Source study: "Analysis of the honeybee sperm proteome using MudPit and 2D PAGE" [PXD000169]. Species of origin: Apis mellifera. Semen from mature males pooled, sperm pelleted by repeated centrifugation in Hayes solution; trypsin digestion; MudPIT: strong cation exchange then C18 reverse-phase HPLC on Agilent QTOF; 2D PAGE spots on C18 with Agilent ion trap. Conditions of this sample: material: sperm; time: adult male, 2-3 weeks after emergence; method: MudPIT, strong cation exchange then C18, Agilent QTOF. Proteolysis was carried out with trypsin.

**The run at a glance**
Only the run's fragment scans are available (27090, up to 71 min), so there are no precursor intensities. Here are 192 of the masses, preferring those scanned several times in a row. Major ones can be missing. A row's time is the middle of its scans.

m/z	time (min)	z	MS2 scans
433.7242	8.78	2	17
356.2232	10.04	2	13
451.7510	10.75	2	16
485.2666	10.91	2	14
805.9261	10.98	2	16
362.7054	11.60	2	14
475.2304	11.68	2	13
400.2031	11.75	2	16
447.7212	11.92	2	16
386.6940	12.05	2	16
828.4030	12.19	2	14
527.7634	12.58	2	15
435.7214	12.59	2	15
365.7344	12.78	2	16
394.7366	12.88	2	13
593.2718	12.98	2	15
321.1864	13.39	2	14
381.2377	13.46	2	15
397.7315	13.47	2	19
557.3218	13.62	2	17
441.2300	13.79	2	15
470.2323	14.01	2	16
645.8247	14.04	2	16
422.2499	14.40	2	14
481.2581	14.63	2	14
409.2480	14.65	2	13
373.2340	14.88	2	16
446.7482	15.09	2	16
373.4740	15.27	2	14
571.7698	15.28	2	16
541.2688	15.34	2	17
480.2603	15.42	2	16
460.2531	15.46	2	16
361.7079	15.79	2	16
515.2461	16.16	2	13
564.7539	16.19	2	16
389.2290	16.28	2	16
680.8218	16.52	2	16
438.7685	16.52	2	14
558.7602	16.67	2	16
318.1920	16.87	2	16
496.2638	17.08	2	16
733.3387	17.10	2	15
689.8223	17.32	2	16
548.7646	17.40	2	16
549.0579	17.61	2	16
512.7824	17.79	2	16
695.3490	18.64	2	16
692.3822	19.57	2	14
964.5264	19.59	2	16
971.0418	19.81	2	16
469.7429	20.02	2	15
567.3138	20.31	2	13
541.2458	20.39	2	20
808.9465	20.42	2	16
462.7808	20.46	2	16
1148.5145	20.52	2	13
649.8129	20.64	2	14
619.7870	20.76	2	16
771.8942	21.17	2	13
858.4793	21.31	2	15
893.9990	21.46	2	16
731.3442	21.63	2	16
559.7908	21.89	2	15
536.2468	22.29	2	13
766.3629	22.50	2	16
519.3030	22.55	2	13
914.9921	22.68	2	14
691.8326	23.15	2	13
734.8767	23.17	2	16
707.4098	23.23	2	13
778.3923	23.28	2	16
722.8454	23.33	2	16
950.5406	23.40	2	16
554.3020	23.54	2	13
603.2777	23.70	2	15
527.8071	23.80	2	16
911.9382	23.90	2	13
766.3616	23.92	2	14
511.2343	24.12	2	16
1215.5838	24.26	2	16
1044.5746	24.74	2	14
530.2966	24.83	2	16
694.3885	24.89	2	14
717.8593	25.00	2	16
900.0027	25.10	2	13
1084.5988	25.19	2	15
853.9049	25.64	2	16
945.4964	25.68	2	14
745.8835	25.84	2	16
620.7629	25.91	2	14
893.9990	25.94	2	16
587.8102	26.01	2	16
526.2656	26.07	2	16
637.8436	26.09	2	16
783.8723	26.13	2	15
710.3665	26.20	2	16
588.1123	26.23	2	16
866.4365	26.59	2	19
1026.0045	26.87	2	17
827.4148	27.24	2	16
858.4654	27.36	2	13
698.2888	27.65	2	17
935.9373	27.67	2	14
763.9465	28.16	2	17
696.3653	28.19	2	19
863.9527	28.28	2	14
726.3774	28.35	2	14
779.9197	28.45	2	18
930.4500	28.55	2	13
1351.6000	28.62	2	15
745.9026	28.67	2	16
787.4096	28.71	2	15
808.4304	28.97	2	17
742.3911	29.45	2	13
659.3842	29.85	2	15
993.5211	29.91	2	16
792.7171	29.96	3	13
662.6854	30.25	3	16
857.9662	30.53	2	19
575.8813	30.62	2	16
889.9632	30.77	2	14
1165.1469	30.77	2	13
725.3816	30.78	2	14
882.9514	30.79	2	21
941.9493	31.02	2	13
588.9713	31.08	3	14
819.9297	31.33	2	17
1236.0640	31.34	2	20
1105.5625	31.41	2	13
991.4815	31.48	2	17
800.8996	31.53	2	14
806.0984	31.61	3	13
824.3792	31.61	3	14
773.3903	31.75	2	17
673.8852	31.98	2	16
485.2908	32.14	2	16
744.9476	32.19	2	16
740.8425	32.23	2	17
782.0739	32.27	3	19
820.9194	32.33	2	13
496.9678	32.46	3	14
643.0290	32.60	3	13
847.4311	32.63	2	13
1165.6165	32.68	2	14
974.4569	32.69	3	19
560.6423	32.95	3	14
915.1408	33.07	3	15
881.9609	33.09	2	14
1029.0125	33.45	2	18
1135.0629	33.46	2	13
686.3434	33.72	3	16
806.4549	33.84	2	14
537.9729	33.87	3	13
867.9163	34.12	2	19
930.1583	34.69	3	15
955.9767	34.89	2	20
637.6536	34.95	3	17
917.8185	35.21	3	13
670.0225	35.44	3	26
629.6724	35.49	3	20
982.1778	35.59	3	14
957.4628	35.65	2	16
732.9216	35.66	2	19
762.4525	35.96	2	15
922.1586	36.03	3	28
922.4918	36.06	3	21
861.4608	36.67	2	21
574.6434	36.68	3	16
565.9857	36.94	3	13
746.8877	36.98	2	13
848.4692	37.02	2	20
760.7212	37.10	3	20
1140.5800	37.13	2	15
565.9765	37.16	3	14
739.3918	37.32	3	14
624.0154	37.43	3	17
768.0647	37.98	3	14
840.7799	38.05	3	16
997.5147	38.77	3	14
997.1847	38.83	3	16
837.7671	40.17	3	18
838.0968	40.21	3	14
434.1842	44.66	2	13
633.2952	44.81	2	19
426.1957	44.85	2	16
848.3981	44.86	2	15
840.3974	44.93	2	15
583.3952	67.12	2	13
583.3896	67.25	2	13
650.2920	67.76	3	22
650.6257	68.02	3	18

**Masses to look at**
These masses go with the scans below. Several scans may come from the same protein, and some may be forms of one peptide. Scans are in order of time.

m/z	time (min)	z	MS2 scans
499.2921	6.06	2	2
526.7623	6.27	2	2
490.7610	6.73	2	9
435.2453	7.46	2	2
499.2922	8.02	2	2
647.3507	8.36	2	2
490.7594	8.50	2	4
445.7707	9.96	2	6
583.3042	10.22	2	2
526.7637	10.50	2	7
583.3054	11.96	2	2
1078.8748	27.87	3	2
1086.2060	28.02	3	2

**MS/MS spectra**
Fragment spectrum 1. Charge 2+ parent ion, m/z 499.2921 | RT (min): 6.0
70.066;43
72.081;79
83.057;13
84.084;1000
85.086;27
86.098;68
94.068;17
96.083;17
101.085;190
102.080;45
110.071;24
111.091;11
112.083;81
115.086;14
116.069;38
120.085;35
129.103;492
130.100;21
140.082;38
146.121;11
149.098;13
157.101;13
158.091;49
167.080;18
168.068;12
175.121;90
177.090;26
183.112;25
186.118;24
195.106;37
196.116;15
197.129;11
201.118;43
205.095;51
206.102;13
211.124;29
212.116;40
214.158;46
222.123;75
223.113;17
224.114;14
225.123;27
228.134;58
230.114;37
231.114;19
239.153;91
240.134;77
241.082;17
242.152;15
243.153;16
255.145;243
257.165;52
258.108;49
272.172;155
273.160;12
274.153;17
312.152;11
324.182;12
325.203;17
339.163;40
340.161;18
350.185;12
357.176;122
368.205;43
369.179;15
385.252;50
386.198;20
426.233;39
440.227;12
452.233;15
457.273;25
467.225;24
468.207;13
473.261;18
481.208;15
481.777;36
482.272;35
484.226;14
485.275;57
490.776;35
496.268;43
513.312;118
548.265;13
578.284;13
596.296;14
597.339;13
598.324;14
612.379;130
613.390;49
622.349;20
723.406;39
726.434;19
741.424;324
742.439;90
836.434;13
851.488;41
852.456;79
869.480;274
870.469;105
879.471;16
Possible peptides:
* KQEVQLPR [0.99]
Matched peaks: 70.066 immonium P; 72.081 immonium V; 86.098 immonium L/I; 112.083 immonium R-NH3; 158.091 y(1)-NH3; 175.121 y(1); 239.153 b(2)-H2O; 240.134 b(2)-NH3; 255.145 y(2)-NH3; 257.165 b(2); 272.172 y(2); 339.163 internal-QEV-H2O; 340.161 internal-QEV-H2O iso1; 357.176 internal-QEV; 368.205 b(3)-H2O; 369.179 b(3)-NH3; 385.252 y(3); 386.198 b(3); 426.233 y(7)-H2O++; 457.273 a(4); 485.275 b(4); 490.776 p-NH3++; 513.312 y(4); 596.296 b(5)-NH3; 612.379 y(5); 613.390 y(5) iso1; 723.406 y(6)-H2O; 726.434 b(6); 741.424 y(6); 742.439 y(6) iso1; 851.488 y(7)-H2O; 852.456 y(7)-NH3; 869.480 y(7); 870.469 y(7) iso1

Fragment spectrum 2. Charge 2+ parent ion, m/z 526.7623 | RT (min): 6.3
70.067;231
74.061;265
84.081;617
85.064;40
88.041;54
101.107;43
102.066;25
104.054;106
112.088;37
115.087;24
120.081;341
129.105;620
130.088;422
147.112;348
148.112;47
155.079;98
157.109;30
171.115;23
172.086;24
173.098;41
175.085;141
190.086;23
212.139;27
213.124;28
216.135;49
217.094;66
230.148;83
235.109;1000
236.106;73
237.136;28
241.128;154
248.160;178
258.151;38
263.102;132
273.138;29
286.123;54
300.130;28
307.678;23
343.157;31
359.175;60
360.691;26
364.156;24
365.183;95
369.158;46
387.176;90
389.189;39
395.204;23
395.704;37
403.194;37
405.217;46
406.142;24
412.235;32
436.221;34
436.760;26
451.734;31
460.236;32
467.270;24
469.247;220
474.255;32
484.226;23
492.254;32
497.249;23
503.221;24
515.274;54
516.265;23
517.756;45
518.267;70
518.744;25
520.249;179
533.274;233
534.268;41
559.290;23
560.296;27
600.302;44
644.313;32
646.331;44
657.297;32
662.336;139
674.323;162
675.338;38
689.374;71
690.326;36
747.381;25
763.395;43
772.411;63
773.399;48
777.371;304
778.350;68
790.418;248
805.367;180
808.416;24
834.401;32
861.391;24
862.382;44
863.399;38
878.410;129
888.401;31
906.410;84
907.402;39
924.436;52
Possible peptides:
* DFTRPGMTK [0.99]
Matched peaks: 70.067 immonium P; 74.061 immonium T; 84.081 immonium K-NH3; 88.041 a(1); 101.107 immonium K; 104.054 immonium M; 112.088 immonium R-NH3; 120.081 immonium F; 129.105 y(1)-H2O; 130.088 y(1)-NH3; 147.112 y(1); 148.112 y(1) iso1; 155.079 internal-PG; 230.148 y(2)-H2O; 235.109 a(2); 248.160 y(2); 258.151 internal-TR; 263.102 b(2); 286.123 internal-PGM; 405.217 internal-FTR; 412.235 internal-TRPG; 436.221 y(4); 460.236 y(8)-H2O++; 469.247 y(8)++; 492.254 a(4); 503.221 b(4)-NH3; 517.756 p-H2O++; 520.249 b(4); 533.274 y(5); 534.268 y(5) iso1; 646.331 a(6); 657.297 b(6)-NH3; 674.323 b(6); 675.338 b(6) iso1; 689.374 y(6); 772.411 y(7)-H2O; 773.399 y(7)-NH3; 777.371 a(7); 790.418 y(7); 805.367 b(7); 878.410 a(8); 888.401 b(8)-H2O; 906.410 b(8); 907.402 b(8) iso1

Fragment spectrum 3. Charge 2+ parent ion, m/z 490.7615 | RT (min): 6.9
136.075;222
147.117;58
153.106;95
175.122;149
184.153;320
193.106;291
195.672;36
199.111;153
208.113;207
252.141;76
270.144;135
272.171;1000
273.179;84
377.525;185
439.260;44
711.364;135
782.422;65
Possible peptides:
* TPAPIGGDPR [0.90]
Matched peaks: 175.122 y(1); 199.111 b(2); 252.141 b(3)-H2O; 270.144 b(3); 272.171 y(2); 273.179 y(2) iso1; 711.364 y(7); 782.422 y(8)

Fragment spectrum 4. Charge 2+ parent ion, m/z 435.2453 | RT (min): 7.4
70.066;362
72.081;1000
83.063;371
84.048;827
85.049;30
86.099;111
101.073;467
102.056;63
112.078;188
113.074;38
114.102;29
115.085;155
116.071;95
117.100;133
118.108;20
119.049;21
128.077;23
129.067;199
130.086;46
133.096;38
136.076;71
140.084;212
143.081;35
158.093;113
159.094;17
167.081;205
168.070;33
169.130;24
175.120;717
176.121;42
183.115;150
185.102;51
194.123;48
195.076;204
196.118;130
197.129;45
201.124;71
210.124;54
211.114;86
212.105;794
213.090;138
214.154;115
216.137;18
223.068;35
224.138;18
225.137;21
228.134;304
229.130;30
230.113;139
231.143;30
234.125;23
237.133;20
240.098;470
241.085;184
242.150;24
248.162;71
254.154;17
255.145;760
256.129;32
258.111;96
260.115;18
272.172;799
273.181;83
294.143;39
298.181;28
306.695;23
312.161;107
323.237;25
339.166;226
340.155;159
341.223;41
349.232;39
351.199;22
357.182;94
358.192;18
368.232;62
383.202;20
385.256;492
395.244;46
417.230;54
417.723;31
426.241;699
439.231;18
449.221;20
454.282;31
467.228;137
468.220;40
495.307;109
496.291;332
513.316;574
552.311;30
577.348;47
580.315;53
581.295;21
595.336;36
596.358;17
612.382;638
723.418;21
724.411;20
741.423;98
Relative to scan 1, this peptide measures about 128.09 Da lighter. The peaks in common include that scan's y(1), y(2), y(3), y(4), y(5) and y(6). Shifted by that mass: that scan's b(3) to 258.111 (b(2) here), b(4) to 357.182 (b(3) here).
Possible peptides:
* QEVQLPR [0.99]
Matched peaks: 70.066 immonium P; 72.081 immonium V; 86.099 immonium L/I; 101.073 a(1); 102.056 immonium E; 158.093 y(1)-NH3; 159.094 y(1)-NH3 iso1; 175.120 y(1); 176.121 y(1) iso1; 214.154 internal-QL-CO; 228.134 internal-VQ; 230.113 a(2); 240.098 b(2)-H2O; 241.085 b(2)-NH3; 242.150 internal-QL; 255.145 y(2)-NH3; 258.111 b(2); 272.172 y(2); 273.181 y(2) iso1; 298.181 y(5)-NH3++; 306.695 y(5)++; 339.166 b(3)-H2O; 340.155 b(3)-NH3; 341.223 internal-VQL; 357.182 b(3); 368.232 y(3)-NH3; 385.256 y(3); 426.241 p-H2O++; 467.228 b(4)-H2O; 468.220 b(4)-NH3; 495.307 y(4)-H2O; 496.291 y(4)-NH3; 513.316 y(4); 580.315 b(5)-H2O; 581.295 b(5)-NH3; 612.382 y(5); 723.418 y(6)-H2O; 724.411 y(6)-NH3; 741.423 y(6)

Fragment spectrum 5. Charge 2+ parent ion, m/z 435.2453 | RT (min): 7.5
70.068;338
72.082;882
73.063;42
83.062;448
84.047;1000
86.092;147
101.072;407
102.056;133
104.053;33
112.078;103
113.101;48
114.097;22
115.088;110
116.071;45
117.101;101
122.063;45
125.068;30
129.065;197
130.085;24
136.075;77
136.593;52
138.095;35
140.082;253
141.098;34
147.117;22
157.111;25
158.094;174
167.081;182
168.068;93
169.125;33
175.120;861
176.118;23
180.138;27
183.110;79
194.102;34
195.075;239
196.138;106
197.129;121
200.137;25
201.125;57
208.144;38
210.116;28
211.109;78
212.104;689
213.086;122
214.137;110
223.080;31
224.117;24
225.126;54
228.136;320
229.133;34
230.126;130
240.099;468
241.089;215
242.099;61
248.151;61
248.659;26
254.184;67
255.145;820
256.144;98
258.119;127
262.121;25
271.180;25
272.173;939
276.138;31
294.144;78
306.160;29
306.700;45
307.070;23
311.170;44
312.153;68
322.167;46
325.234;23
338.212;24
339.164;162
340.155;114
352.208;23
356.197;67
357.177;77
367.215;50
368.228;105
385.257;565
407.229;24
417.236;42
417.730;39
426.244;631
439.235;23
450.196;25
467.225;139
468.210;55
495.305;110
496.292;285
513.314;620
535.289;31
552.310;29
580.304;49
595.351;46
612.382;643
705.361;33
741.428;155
Same precursor as scan 4 and at about the same time. The peaks in common include scan 4's b(3), y(1), y(2), y(3), y(4), y(5), y(5)++ and y(6).
Possible peptides:
* QEVQLPR [0.99]
Matched peaks: 70.068 immonium P; 72.082 immonium V; 84.047 immonium E-H2O; 101.072 a(1); 102.056 immonium E; 157.111 y(1)-H2O; 158.094 y(1)-NH3; 175.120 y(1); 200.137 internal-VQ-CO; 228.136 internal-VQ; 240.099 b(2)-H2O; 255.145 y(2)-NH3; 256.144 y(2)-NH3 iso1; 272.173 y(2); 306.700 y(5)++; 339.164 b(3)-H2O; 340.155 b(3)-NH3; 357.177 b(3); 368.228 y(3)-NH3; 385.257 y(3); 426.244 p-H2O++; 467.225 b(4)-H2O; 468.210 b(4)-NH3; 495.305 y(4)-H2O; 496.292 y(4)-NH3; 513.314 y(4); 580.304 b(5)-H2O; 595.351 y(5)-NH3; 612.382 y(5); 741.428 y(6)

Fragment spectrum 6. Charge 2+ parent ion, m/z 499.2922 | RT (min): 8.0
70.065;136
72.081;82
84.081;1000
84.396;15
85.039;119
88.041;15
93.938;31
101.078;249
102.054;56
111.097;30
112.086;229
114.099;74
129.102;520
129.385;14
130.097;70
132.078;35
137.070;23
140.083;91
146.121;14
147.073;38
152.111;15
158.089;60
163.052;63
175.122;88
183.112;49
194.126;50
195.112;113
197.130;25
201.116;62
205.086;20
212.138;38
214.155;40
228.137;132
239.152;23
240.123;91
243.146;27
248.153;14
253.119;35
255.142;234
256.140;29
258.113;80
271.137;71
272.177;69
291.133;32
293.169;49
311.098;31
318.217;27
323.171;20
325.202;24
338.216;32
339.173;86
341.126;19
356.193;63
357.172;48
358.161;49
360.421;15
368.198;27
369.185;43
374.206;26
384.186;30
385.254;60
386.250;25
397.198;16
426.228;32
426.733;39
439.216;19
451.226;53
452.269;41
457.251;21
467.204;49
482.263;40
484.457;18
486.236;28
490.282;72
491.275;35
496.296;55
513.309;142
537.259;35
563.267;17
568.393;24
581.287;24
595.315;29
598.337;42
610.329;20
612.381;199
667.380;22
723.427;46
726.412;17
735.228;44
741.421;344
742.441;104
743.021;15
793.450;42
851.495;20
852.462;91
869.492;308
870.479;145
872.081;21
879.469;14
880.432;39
Same precursor as scan 1, but 2 min later. Shared peaks include that scan's y(1), y(2), y(3), y(4), y(5), y(6) and y(7).
Possible peptides:
* KQEVQLPR [0.99]
Matched peaks: 70.065 immonium P; 72.081 immonium V; 84.081 immonium K-NH3; 102.054 immonium E; 112.086 immonium R-NH3; 158.089 y(1)-NH3; 175.122 y(1); 239.152 b(2)-H2O; 243.146 b(4)++; 255.142 y(2)-NH3; 272.177 y(2); 357.172 internal-QEV; 368.198 b(3)-H2O; 369.185 b(3)-NH3; 385.254 y(3); 426.228 y(7)-H2O++; 426.733 y(7)-NH3++; 490.282 p-H2O++; 496.296 y(4)-NH3; 513.309 y(4); 595.315 b(5)-H2O; 612.381 y(5); 723.427 y(6)-H2O; 726.412 b(6); 741.421 y(6); 851.495 y(7)-H2O; 852.462 y(7)-NH3; 869.492 y(7)

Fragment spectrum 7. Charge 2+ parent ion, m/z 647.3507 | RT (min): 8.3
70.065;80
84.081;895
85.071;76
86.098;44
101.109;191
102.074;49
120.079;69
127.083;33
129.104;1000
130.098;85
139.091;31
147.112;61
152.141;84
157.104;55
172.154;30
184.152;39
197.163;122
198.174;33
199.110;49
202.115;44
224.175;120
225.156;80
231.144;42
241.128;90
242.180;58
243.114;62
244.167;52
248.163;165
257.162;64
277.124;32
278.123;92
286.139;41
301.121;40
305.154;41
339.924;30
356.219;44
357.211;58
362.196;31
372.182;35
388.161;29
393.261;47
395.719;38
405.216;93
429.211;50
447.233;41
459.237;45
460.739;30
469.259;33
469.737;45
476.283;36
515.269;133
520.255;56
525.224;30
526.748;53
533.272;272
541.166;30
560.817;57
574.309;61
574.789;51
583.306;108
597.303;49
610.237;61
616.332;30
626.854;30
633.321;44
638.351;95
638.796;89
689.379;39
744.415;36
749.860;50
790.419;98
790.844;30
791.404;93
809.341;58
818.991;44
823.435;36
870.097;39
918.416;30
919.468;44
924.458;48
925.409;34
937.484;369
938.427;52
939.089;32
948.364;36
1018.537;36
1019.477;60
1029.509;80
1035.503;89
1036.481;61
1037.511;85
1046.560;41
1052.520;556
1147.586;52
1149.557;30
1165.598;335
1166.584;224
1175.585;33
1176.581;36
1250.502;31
Compared with scan 2, the neutral mass is about 241.18 Da heavier. Recurring here: scan 2's y(1), y(2), y(5), y(6), y(7) and y(8)++. Moved by the same mass: that scan's b(7) to 1046.560 (b(9) here), b(8) to 1147.586 (b(10) here).
Possible peptides:
* KLDFTRPGMTK [0.99]
Matched peaks: 70.065 immonium P; 84.081 immonium K-NH3; 86.098 immonium L/I; 101.109 a(1); 120.079 immonium F; 129.104 y(1)-H2O; 147.112 y(1); 224.175 b(2)-H2O; 225.156 b(2)-NH3; 242.180 b(2); 248.163 y(2); 357.211 b(3); 395.719 y(7)++; 405.216 internal-FTR; 460.739 y(8)-NH3++; 469.259 y(8)++; 515.269 y(5)-H2O; 520.255 internal-DFTR; 526.748 y(9)++; 533.272 y(5); 574.309 b(10)++; 574.789 y(10)-NH3++; 583.306 y(10)++; 638.351 p-H2O++; 689.379 y(6); 744.415 b(6)-NH3; 790.419 y(7); 919.468 y(8)-H2O; 937.484 y(8); 1018.537 a(9); 1029.509 b(9)-NH3; 1035.503 y(9)-NH3; 1046.560 b(9); 1052.520 y(9); 1147.586 b(10); 1165.598 y(10); 1166.584 y(10) iso1

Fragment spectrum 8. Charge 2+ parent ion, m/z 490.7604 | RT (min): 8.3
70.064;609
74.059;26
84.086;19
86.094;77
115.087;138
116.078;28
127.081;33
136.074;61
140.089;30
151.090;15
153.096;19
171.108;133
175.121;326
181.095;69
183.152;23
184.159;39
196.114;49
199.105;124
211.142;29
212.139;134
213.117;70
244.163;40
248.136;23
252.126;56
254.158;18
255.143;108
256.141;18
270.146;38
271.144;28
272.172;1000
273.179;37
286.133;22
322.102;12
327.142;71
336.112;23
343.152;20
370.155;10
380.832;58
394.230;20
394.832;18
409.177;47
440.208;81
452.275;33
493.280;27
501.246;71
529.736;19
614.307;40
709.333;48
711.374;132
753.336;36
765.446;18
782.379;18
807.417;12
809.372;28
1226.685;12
Same precursor as scan 3. The peaks in common include scan 3's b(2), b(3), y(1), y(2) and y(7).
Possible peptides:
* TPAPIGGDPR [0.99]
Matched peaks: 70.064 immonium P; 74.059 a(1); 86.094 immonium L/I; 171.108 a(2); 175.121 y(1); 181.095 b(2)-H2O; 183.152 internal-PI-CO; 199.105 b(2); 211.142 internal-PI; 252.126 b(3)-H2O; 254.158 y(2)-H2O; 255.143 y(2)-NH3; 270.146 b(3); 272.172 y(2); 273.179 y(2) iso1; 440.208 internal-PIGGD; 493.280 internal-PAPIGG; 501.246 y(5); 614.307 y(6); 709.333 b(8); 711.374 y(7)

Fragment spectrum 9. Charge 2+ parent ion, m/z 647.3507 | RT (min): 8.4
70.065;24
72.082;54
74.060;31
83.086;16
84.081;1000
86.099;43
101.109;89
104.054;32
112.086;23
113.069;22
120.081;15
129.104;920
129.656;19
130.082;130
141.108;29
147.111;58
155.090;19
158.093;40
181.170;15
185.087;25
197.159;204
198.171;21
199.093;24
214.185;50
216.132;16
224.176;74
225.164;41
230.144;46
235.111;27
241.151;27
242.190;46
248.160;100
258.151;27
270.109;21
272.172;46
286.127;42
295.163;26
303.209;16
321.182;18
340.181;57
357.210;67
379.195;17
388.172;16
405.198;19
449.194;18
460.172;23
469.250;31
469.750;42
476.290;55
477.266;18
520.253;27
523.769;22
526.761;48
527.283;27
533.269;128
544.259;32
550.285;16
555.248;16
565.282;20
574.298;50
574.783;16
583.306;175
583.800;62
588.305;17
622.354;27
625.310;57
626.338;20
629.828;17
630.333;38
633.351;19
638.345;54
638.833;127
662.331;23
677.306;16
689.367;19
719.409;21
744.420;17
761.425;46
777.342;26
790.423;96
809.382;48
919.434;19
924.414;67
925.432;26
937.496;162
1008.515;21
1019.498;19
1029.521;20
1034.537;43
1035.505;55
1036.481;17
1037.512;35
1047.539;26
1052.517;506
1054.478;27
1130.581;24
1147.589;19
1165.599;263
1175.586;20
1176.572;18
The same precursor as scan 7 and at about the same time. The peaks in common include that scan's y(6), y(7), y(8), y(8)++, y(9), y(9)++, y(10) and y(10)++.
Possible peptides:
* KLDFTRPGMTK [0.99]
Matched peaks: 70.065 immonium P; 74.060 immonium T; 84.081 immonium K-NH3; 86.099 immonium L/I; 101.109 a(1); 104.054 immonium M; 112.086 immonium R-NH3; 120.081 immonium F; 129.104 y(1)-H2O; 130.082 y(1)-NH3; 147.111 y(1); 214.185 a(2); 224.176 b(2)-H2O; 225.164 b(2)-NH3; 230.144 y(2)-H2O; 242.190 b(2); 248.160 y(2); 258.151 internal-TR; 340.181 b(3)-NH3; 357.210 b(3); 379.195 y(3); 469.250 y(8)++; 520.253 internal-DFTR; 523.769 b(9)++; 526.761 y(9)++; 533.269 y(5); 565.282 b(10)-H2O++; 574.298 b(10)++; 574.783 y(10)-NH3++; 583.306 y(10)++; 583.800 y(10)++ iso1; 588.305 b(5)-NH3; 638.345 p-H2O++; 638.833 p-NH3++; 689.367 y(6); 744.420 b(6)-NH3; 761.425 b(6); 790.423 y(7); 937.496 y(8); 1029.521 b(9)-NH3; 1035.505 y(9)-NH3; 1052.517 y(9); 1130.581 b(10)-NH3; 1147.589 b(10); 1165.599 y(10)

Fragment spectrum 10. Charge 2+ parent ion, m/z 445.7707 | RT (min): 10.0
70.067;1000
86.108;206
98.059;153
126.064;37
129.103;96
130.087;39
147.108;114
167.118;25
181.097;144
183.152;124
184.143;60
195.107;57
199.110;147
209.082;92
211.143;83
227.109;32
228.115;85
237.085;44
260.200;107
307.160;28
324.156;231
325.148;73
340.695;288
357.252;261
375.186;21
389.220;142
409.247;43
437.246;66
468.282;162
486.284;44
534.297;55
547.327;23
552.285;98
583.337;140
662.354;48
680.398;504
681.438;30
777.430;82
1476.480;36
Possible peptides:
* LPPPEPLK [0.99]
Matched peaks: 70.067 immonium P; 129.103 y(1)-H2O; 130.087 y(1)-NH3; 147.108 y(1); 167.118 internal-PP-CO; 183.152 a(2); 195.107 internal-PP; 211.143 b(2); 260.200 y(2); 324.156 internal-PPE; 340.695 y(6)++; 357.252 y(3); 389.220 y(7)++; 437.246 p-NH3++; 468.282 y(4)-H2O; 486.284 y(4); 534.297 b(5); 583.337 y(5); 662.354 y(6)-H2O; 680.398 y(6); 777.430 y(7)

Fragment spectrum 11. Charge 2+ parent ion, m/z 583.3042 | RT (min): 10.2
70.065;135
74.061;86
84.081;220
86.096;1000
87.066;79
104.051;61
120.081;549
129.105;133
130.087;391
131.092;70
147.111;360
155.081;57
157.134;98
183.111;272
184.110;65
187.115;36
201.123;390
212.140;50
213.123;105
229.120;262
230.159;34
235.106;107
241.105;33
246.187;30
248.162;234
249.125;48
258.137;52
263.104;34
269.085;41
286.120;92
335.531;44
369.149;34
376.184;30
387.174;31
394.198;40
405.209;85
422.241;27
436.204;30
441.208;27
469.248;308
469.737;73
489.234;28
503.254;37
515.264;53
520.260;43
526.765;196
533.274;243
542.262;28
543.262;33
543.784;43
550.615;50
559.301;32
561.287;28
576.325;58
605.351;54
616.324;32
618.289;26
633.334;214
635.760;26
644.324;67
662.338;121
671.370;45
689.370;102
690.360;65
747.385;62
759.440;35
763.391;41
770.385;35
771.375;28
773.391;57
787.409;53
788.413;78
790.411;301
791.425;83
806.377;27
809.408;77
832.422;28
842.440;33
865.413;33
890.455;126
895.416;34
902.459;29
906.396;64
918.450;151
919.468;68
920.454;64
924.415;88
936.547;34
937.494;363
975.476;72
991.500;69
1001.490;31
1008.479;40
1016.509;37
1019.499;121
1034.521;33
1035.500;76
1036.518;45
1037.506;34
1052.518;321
Against scan 2, the neutral mass is about 113.08 Da heavier. Recurring here: scan 2's y(1), y(2), y(5), y(6), y(7) and y(8)++. Shifted by that mass: scan 2's b(2) to 376.184 (b(3) here), b(4) to 633.334 (b(5) here), b(6) to 787.409 (b(7) here), b(7) to 918.450 (b(8) here), b(8) to 1019.499 (b(9) here).
Possible peptides:
* LDFTRPGMTK [0.99]
Matched peaks: 70.065 immonium P; 74.061 immonium T; 84.081 immonium K-NH3; 86.096 immonium L/I; 104.051 immonium M; 120.081 immonium F; 129.105 y(1)-H2O; 130.087 y(1)-NH3; 131.092 y(1)-NH3 iso1; 147.111 y(1); 155.081 internal-PG; 201.123 a(2); 229.120 b(2); 235.106 internal-DF-CO; 248.162 y(2); 249.125 internal-FT; 258.137 y(5)-H2O++; 263.104 internal-DF; 286.120 internal-PGM; 376.184 b(3); 387.174 internal-PGMT; 394.198 b(7)++; 469.248 y(8)++; 515.264 y(5)-H2O; 526.765 y(9)++; 533.274 y(5); 616.324 b(5)-NH3; 633.334 b(5); 671.370 y(6)-H2O; 689.370 y(6); 770.385 b(7)-NH3; 771.375 b(7)-NH3 iso1; 773.391 y(7)-NH3; 787.409 b(7); 790.411 y(7); 791.425 y(7) iso1; 890.455 a(8); 918.450 b(8); 919.468 y(8)-H2O; 920.454 y(8)-NH3; 937.494 y(8); 991.500 a(9); 1001.490 b(9)-H2O; 1019.499 b(9); 1034.521 y(9)-H2O; 1035.500 y(9)-NH3; 1036.518 y(9)-NH3 iso1; 1037.506 y(9)-NH3 iso2; 1052.518 y(9)

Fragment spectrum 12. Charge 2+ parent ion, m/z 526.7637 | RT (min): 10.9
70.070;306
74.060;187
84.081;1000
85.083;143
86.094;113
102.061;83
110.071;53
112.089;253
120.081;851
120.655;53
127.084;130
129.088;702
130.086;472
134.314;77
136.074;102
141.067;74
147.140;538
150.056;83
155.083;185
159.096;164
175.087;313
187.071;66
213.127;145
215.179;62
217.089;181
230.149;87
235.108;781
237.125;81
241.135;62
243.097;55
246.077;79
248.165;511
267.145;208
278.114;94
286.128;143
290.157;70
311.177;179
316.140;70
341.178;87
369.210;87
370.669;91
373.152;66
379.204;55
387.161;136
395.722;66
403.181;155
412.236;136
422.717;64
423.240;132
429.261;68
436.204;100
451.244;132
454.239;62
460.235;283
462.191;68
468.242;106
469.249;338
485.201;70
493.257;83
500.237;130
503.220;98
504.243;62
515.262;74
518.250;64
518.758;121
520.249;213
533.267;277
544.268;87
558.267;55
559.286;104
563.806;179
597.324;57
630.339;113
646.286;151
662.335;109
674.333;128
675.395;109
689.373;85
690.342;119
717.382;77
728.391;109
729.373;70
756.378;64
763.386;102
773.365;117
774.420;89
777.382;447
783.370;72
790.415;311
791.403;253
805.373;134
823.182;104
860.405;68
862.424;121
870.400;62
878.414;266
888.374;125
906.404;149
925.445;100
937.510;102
Same precursor as scan 2, but 5 min later. The peaks in common include that scan's b(6), b(7), b(8), y(2), y(5), y(6), y(7) and y(8)++.
Possible peptides:
* DFTRPGMTK [0.99]
Matched peaks: 74.060 immonium T; 84.081 immonium K-NH3; 85.083 immonium K-NH3 iso1; 112.089 immonium R-NH3; 120.081 immonium F; 130.086 y(1)-NH3; 230.149 y(2)-H2O; 235.108 a(2); 248.165 y(2); 267.145 y(5)++; 286.128 internal-PGM; 379.204 y(3); 395.722 y(7)++; 403.181 b(7)++; 412.236 internal-TRPG; 460.235 y(8)-H2O++; 469.249 y(8)++; 503.220 b(4)-NH3; 515.262 y(5)-H2O; 518.250 p-NH3++; 520.249 b(4); 533.267 y(5); 674.333 b(6); 689.373 y(6); 777.382 a(7); 790.415 y(7); 805.373 b(7); 878.414 a(8); 888.374 b(8)-H2O; 906.404 b(8); 937.510 y(8)

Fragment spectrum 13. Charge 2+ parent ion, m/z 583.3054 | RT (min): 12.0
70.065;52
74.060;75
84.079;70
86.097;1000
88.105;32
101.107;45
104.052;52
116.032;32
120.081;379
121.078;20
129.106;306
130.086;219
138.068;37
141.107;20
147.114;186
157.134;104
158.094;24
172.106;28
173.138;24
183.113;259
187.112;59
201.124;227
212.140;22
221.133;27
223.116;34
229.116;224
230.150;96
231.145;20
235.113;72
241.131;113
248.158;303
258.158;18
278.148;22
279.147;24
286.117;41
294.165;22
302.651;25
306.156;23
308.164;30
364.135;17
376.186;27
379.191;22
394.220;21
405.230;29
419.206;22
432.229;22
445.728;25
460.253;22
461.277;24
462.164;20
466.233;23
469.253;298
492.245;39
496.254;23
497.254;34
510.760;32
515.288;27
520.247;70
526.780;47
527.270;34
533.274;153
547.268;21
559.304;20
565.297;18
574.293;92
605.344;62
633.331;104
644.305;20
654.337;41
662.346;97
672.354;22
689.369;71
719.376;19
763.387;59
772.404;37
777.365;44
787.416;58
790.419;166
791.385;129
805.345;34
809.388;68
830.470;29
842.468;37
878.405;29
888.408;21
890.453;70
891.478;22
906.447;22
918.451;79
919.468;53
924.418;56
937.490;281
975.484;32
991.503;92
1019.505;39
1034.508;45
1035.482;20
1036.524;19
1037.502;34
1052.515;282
Same precursor as scan 11, but 2 min later. Shared peaks include that scan's y(1), y(2), y(5), y(6), y(7), y(8), y(8)++ and y(9).
Possible peptides:
* LDFTRPGMTK [0.99]
Matched peaks: 70.065 immonium P; 74.060 immonium T; 84.079 immonium K-NH3; 86.097 immonium L/I; 101.107 immonium K; 104.052 immonium M; 120.081 immonium F; 130.086 y(1)-NH3; 147.114 y(1); 201.124 a(2); 229.116 b(2); 230.150 y(2)-H2O; 248.158 y(2); 258.158 internal-TR; 286.117 internal-PGM; 308.164 b(5)-H2O++; 376.186 b(3); 379.191 y(3); 394.220 b(7)++; 405.230 internal-FTR; 419.206 y(4)-NH3; 460.253 y(8)-H2O++; 469.253 y(8)++; 520.247 internal-DFTR; 526.780 y(9)++; 533.274 y(5); 574.293 p-H2O++; 605.344 a(5); 633.331 b(5); 672.354 y(6)-NH3; 689.369 y(6); 772.404 y(7)-H2O; 787.416 b(7); 790.419 y(7); 890.453 a(8); 918.451 b(8); 919.468 y(8)-H2O; 937.490 y(8); 991.503 a(9); 1019.505 b(9); 1034.508 y(9)-H2O; 1035.482 y(9)-NH3; 1052.515 y(9)

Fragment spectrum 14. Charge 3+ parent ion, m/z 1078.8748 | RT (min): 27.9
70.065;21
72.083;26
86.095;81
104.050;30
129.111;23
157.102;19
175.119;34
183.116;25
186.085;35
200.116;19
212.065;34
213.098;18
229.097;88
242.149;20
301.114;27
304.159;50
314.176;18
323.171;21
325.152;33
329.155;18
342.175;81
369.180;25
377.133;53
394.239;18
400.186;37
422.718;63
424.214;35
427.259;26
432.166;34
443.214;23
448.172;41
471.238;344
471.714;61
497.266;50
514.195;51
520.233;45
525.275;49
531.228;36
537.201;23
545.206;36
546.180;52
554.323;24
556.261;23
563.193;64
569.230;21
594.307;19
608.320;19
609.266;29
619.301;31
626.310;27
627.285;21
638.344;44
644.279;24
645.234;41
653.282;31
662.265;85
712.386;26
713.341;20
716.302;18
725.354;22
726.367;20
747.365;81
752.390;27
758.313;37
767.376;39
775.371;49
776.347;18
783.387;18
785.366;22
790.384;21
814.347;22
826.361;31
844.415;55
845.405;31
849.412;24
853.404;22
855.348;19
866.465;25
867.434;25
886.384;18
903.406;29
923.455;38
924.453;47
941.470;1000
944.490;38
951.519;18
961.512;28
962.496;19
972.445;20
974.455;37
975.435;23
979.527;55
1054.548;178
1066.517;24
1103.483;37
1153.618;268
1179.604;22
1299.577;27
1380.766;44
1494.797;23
Possible peptides:
* MMNADVIQAEPVGDGVINNIVIPPGAVSEER [0.99]
Matched peaks: 70.065 immonium P; 72.083 immonium V; 86.095 immonium L/I; 104.050 immonium M; 129.111 immonium R; 175.119 y(1); 186.085 internal-NA; 229.097 internal-NN; 242.149 internal-IQ; 301.114 internal-NAD; 304.159 y(2); 323.171 internal-PPGA; 342.175 internal-INN; 369.180 internal-PVGD; 377.133 b(3); 400.186 internal-NADV; 422.718 y(8)++; 448.172 b(4); 471.238 y(9)++; 520.233 y(4); 525.275 internal-PVGDGV; 546.180 b(5)-NH3; 563.193 b(5); 619.301 y(5); 645.234 b(6)-NH3; 662.265 b(6); 747.365 y(7); 758.313 b(7)-NH3; 844.415 y(8); 845.405 y(8) iso1; 886.384 b(8)-NH3; 903.406 b(8); 923.455 y(9)-H2O; 924.453 y(9)-NH3; 941.470 y(9); 974.455 b(9); 1054.548 y(10); 1103.483 b(10); 1153.618 y(11); 1299.577 b(12); 1380.766 y(13); 1494.797 y(14)

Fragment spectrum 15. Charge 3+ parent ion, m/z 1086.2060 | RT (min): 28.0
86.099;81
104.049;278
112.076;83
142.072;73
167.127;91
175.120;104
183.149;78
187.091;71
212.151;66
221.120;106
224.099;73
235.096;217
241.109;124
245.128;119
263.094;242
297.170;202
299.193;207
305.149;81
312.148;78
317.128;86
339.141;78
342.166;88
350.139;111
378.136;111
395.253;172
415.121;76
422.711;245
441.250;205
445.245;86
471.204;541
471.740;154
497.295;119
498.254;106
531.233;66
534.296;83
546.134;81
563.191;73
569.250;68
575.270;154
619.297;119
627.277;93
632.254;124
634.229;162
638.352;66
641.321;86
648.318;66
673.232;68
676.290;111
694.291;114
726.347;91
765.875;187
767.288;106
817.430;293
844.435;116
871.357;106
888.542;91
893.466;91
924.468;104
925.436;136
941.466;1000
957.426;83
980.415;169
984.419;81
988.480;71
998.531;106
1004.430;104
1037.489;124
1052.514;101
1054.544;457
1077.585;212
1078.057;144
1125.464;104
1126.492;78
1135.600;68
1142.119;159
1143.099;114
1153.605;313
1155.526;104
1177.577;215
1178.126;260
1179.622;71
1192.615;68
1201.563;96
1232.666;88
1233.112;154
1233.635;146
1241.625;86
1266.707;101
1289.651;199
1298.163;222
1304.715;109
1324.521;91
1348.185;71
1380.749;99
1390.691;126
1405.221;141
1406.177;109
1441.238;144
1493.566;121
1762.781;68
Compared with scan 14, the neutral mass is about 21.99 Da heavier. Shared peaks include scan 14's b(5), y(1), y(5), y(8)++, y(9), y(10), y(11) and y(13). Shifted by that mass: scan 14's b(10) to 1125.464.
Possible peptides:
* MMNADVIQAEPVGDGVINNIVIPPGAVSEER plus a sodium ion in place of a proton (+21.982 Da), site not determined [0.90]
Matched peaks: 86.099 immonium L/I; 104.049 a(1); 175.120 y(1); 235.096 a(2); 263.094 b(2); 317.128 internal-MNA; 422.711 y(8)++; 441.250 internal-VINN; 563.191 b(5); 619.297 y(5); 844.435 y(8); 924.468 y(9)-NH3; 941.466 y(9); 957.426 b(9)-NH3; 1037.489 y(10)-NH3; 1054.544 y(10); 1125.464 b(10); 1135.600 y(11)-H2O; 1153.605 y(11); 1177.577 y(23)++; 1233.112 y(24)-NH3++; 1241.625 y(24)++; 1266.707 y(12); 1289.651 y(25)-NH3++; 1298.163 y(25)++; 1380.749 y(13); 1405.221 y(27)++; 1762.781 b(17)

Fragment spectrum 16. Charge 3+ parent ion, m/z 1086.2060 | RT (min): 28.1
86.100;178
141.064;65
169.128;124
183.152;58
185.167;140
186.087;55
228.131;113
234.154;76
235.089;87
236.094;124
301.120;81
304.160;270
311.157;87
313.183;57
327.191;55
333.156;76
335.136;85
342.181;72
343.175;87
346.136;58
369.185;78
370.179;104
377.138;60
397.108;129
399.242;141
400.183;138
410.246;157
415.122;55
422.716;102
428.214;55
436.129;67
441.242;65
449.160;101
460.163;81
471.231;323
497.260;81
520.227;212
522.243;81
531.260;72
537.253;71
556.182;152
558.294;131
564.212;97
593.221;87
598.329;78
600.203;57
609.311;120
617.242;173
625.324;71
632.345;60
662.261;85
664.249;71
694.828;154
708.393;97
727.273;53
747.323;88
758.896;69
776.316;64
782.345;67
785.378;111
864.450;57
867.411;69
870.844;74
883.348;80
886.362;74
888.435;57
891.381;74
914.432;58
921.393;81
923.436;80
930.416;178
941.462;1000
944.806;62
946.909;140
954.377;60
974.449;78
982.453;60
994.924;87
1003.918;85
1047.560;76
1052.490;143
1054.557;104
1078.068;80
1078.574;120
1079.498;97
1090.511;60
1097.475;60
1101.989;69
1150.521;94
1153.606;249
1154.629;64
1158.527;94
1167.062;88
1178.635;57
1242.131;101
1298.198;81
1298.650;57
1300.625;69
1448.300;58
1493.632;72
Possible peptides:
* MMNADVIQAEPVGDGVINNIVIPPGAVSEER, carrying a sodium ion in place of a proton (+21.982 Da) at an undetermined site [0.40]
Matched peaks: 228.131 internal-GAV; 235.089 a(2); 304.160 y(2); 313.183 internal-IQA; 342.181 internal-INN; 377.138 b(3); 400.183 internal-NADV; 422.716 y(8)++; 441.242 internal-VINN; 471.231 y(9)++; 520.227 y(4); 625.324 y(12)-NH3++; 662.261 b(6); 886.362 b(8)-NH3; 923.436 y(9)-H2O; 941.462 y(9); 974.449 b(9); 1054.557 y(10); 1153.606 y(11); 1154.629 y(11) iso1; 1298.198 y(25)++; 1493.632 b(14)

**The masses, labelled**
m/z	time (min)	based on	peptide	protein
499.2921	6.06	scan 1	KQEVQLPR	Protein app1-like (A0A7M7MU02)
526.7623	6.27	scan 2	DFTRPGMTK	Protein app1-like (A0A7M7MU02)
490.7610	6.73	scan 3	TPAPIGGDPR	Protein app1-like (A0A7M7MU02)
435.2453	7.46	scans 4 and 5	QEVQLPR	Protein app1-like (A0A7M7MU02)
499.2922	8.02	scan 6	KQEVQLPR	Protein app1-like (A0A7M7MU02)
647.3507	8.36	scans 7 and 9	KLDFTRPGMTK	Protein app1-like (A0A7M7MU02)
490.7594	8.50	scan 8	TPAPIGGDPR	Protein app1-like (A0A7M7MU02)
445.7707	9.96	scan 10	LPPPEPLK	Protein app1-like (A0A7M7MU02)
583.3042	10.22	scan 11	LDFTRPGMTK	Protein app1-like (A0A7M7MU02)
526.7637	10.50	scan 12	DFTRPGMTK	Protein app1-like (A0A7M7MU02)
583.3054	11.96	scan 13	LDFTRPGMTK	Protein app1-like (A0A7M7MU02)
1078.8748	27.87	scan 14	MMNADVIQAEPVGDGVINNIVIPPGAVSEER	Protein app1-like (A0A7M7MU02)
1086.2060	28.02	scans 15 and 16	MMNADVIQAEPVGDGVINNIVIPPGAVSEER plus a sodium ion in place of a proton (+21.982 Da), site not determined	Protein app1-like (A0A7M7MU02)

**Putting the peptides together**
- Scans 1, 2, 3, 4, 5, 6, 7, 8, 9, 10, 11, 12, 13, 14 and 15: 8 peptides of Protein app1-like (LOC113219250, A0A7M7MU02). These scans cover residues 29-36, 48-58, 77-84, 86-95 and 160-190 of its 456 residues. Scan 16 may belong here too.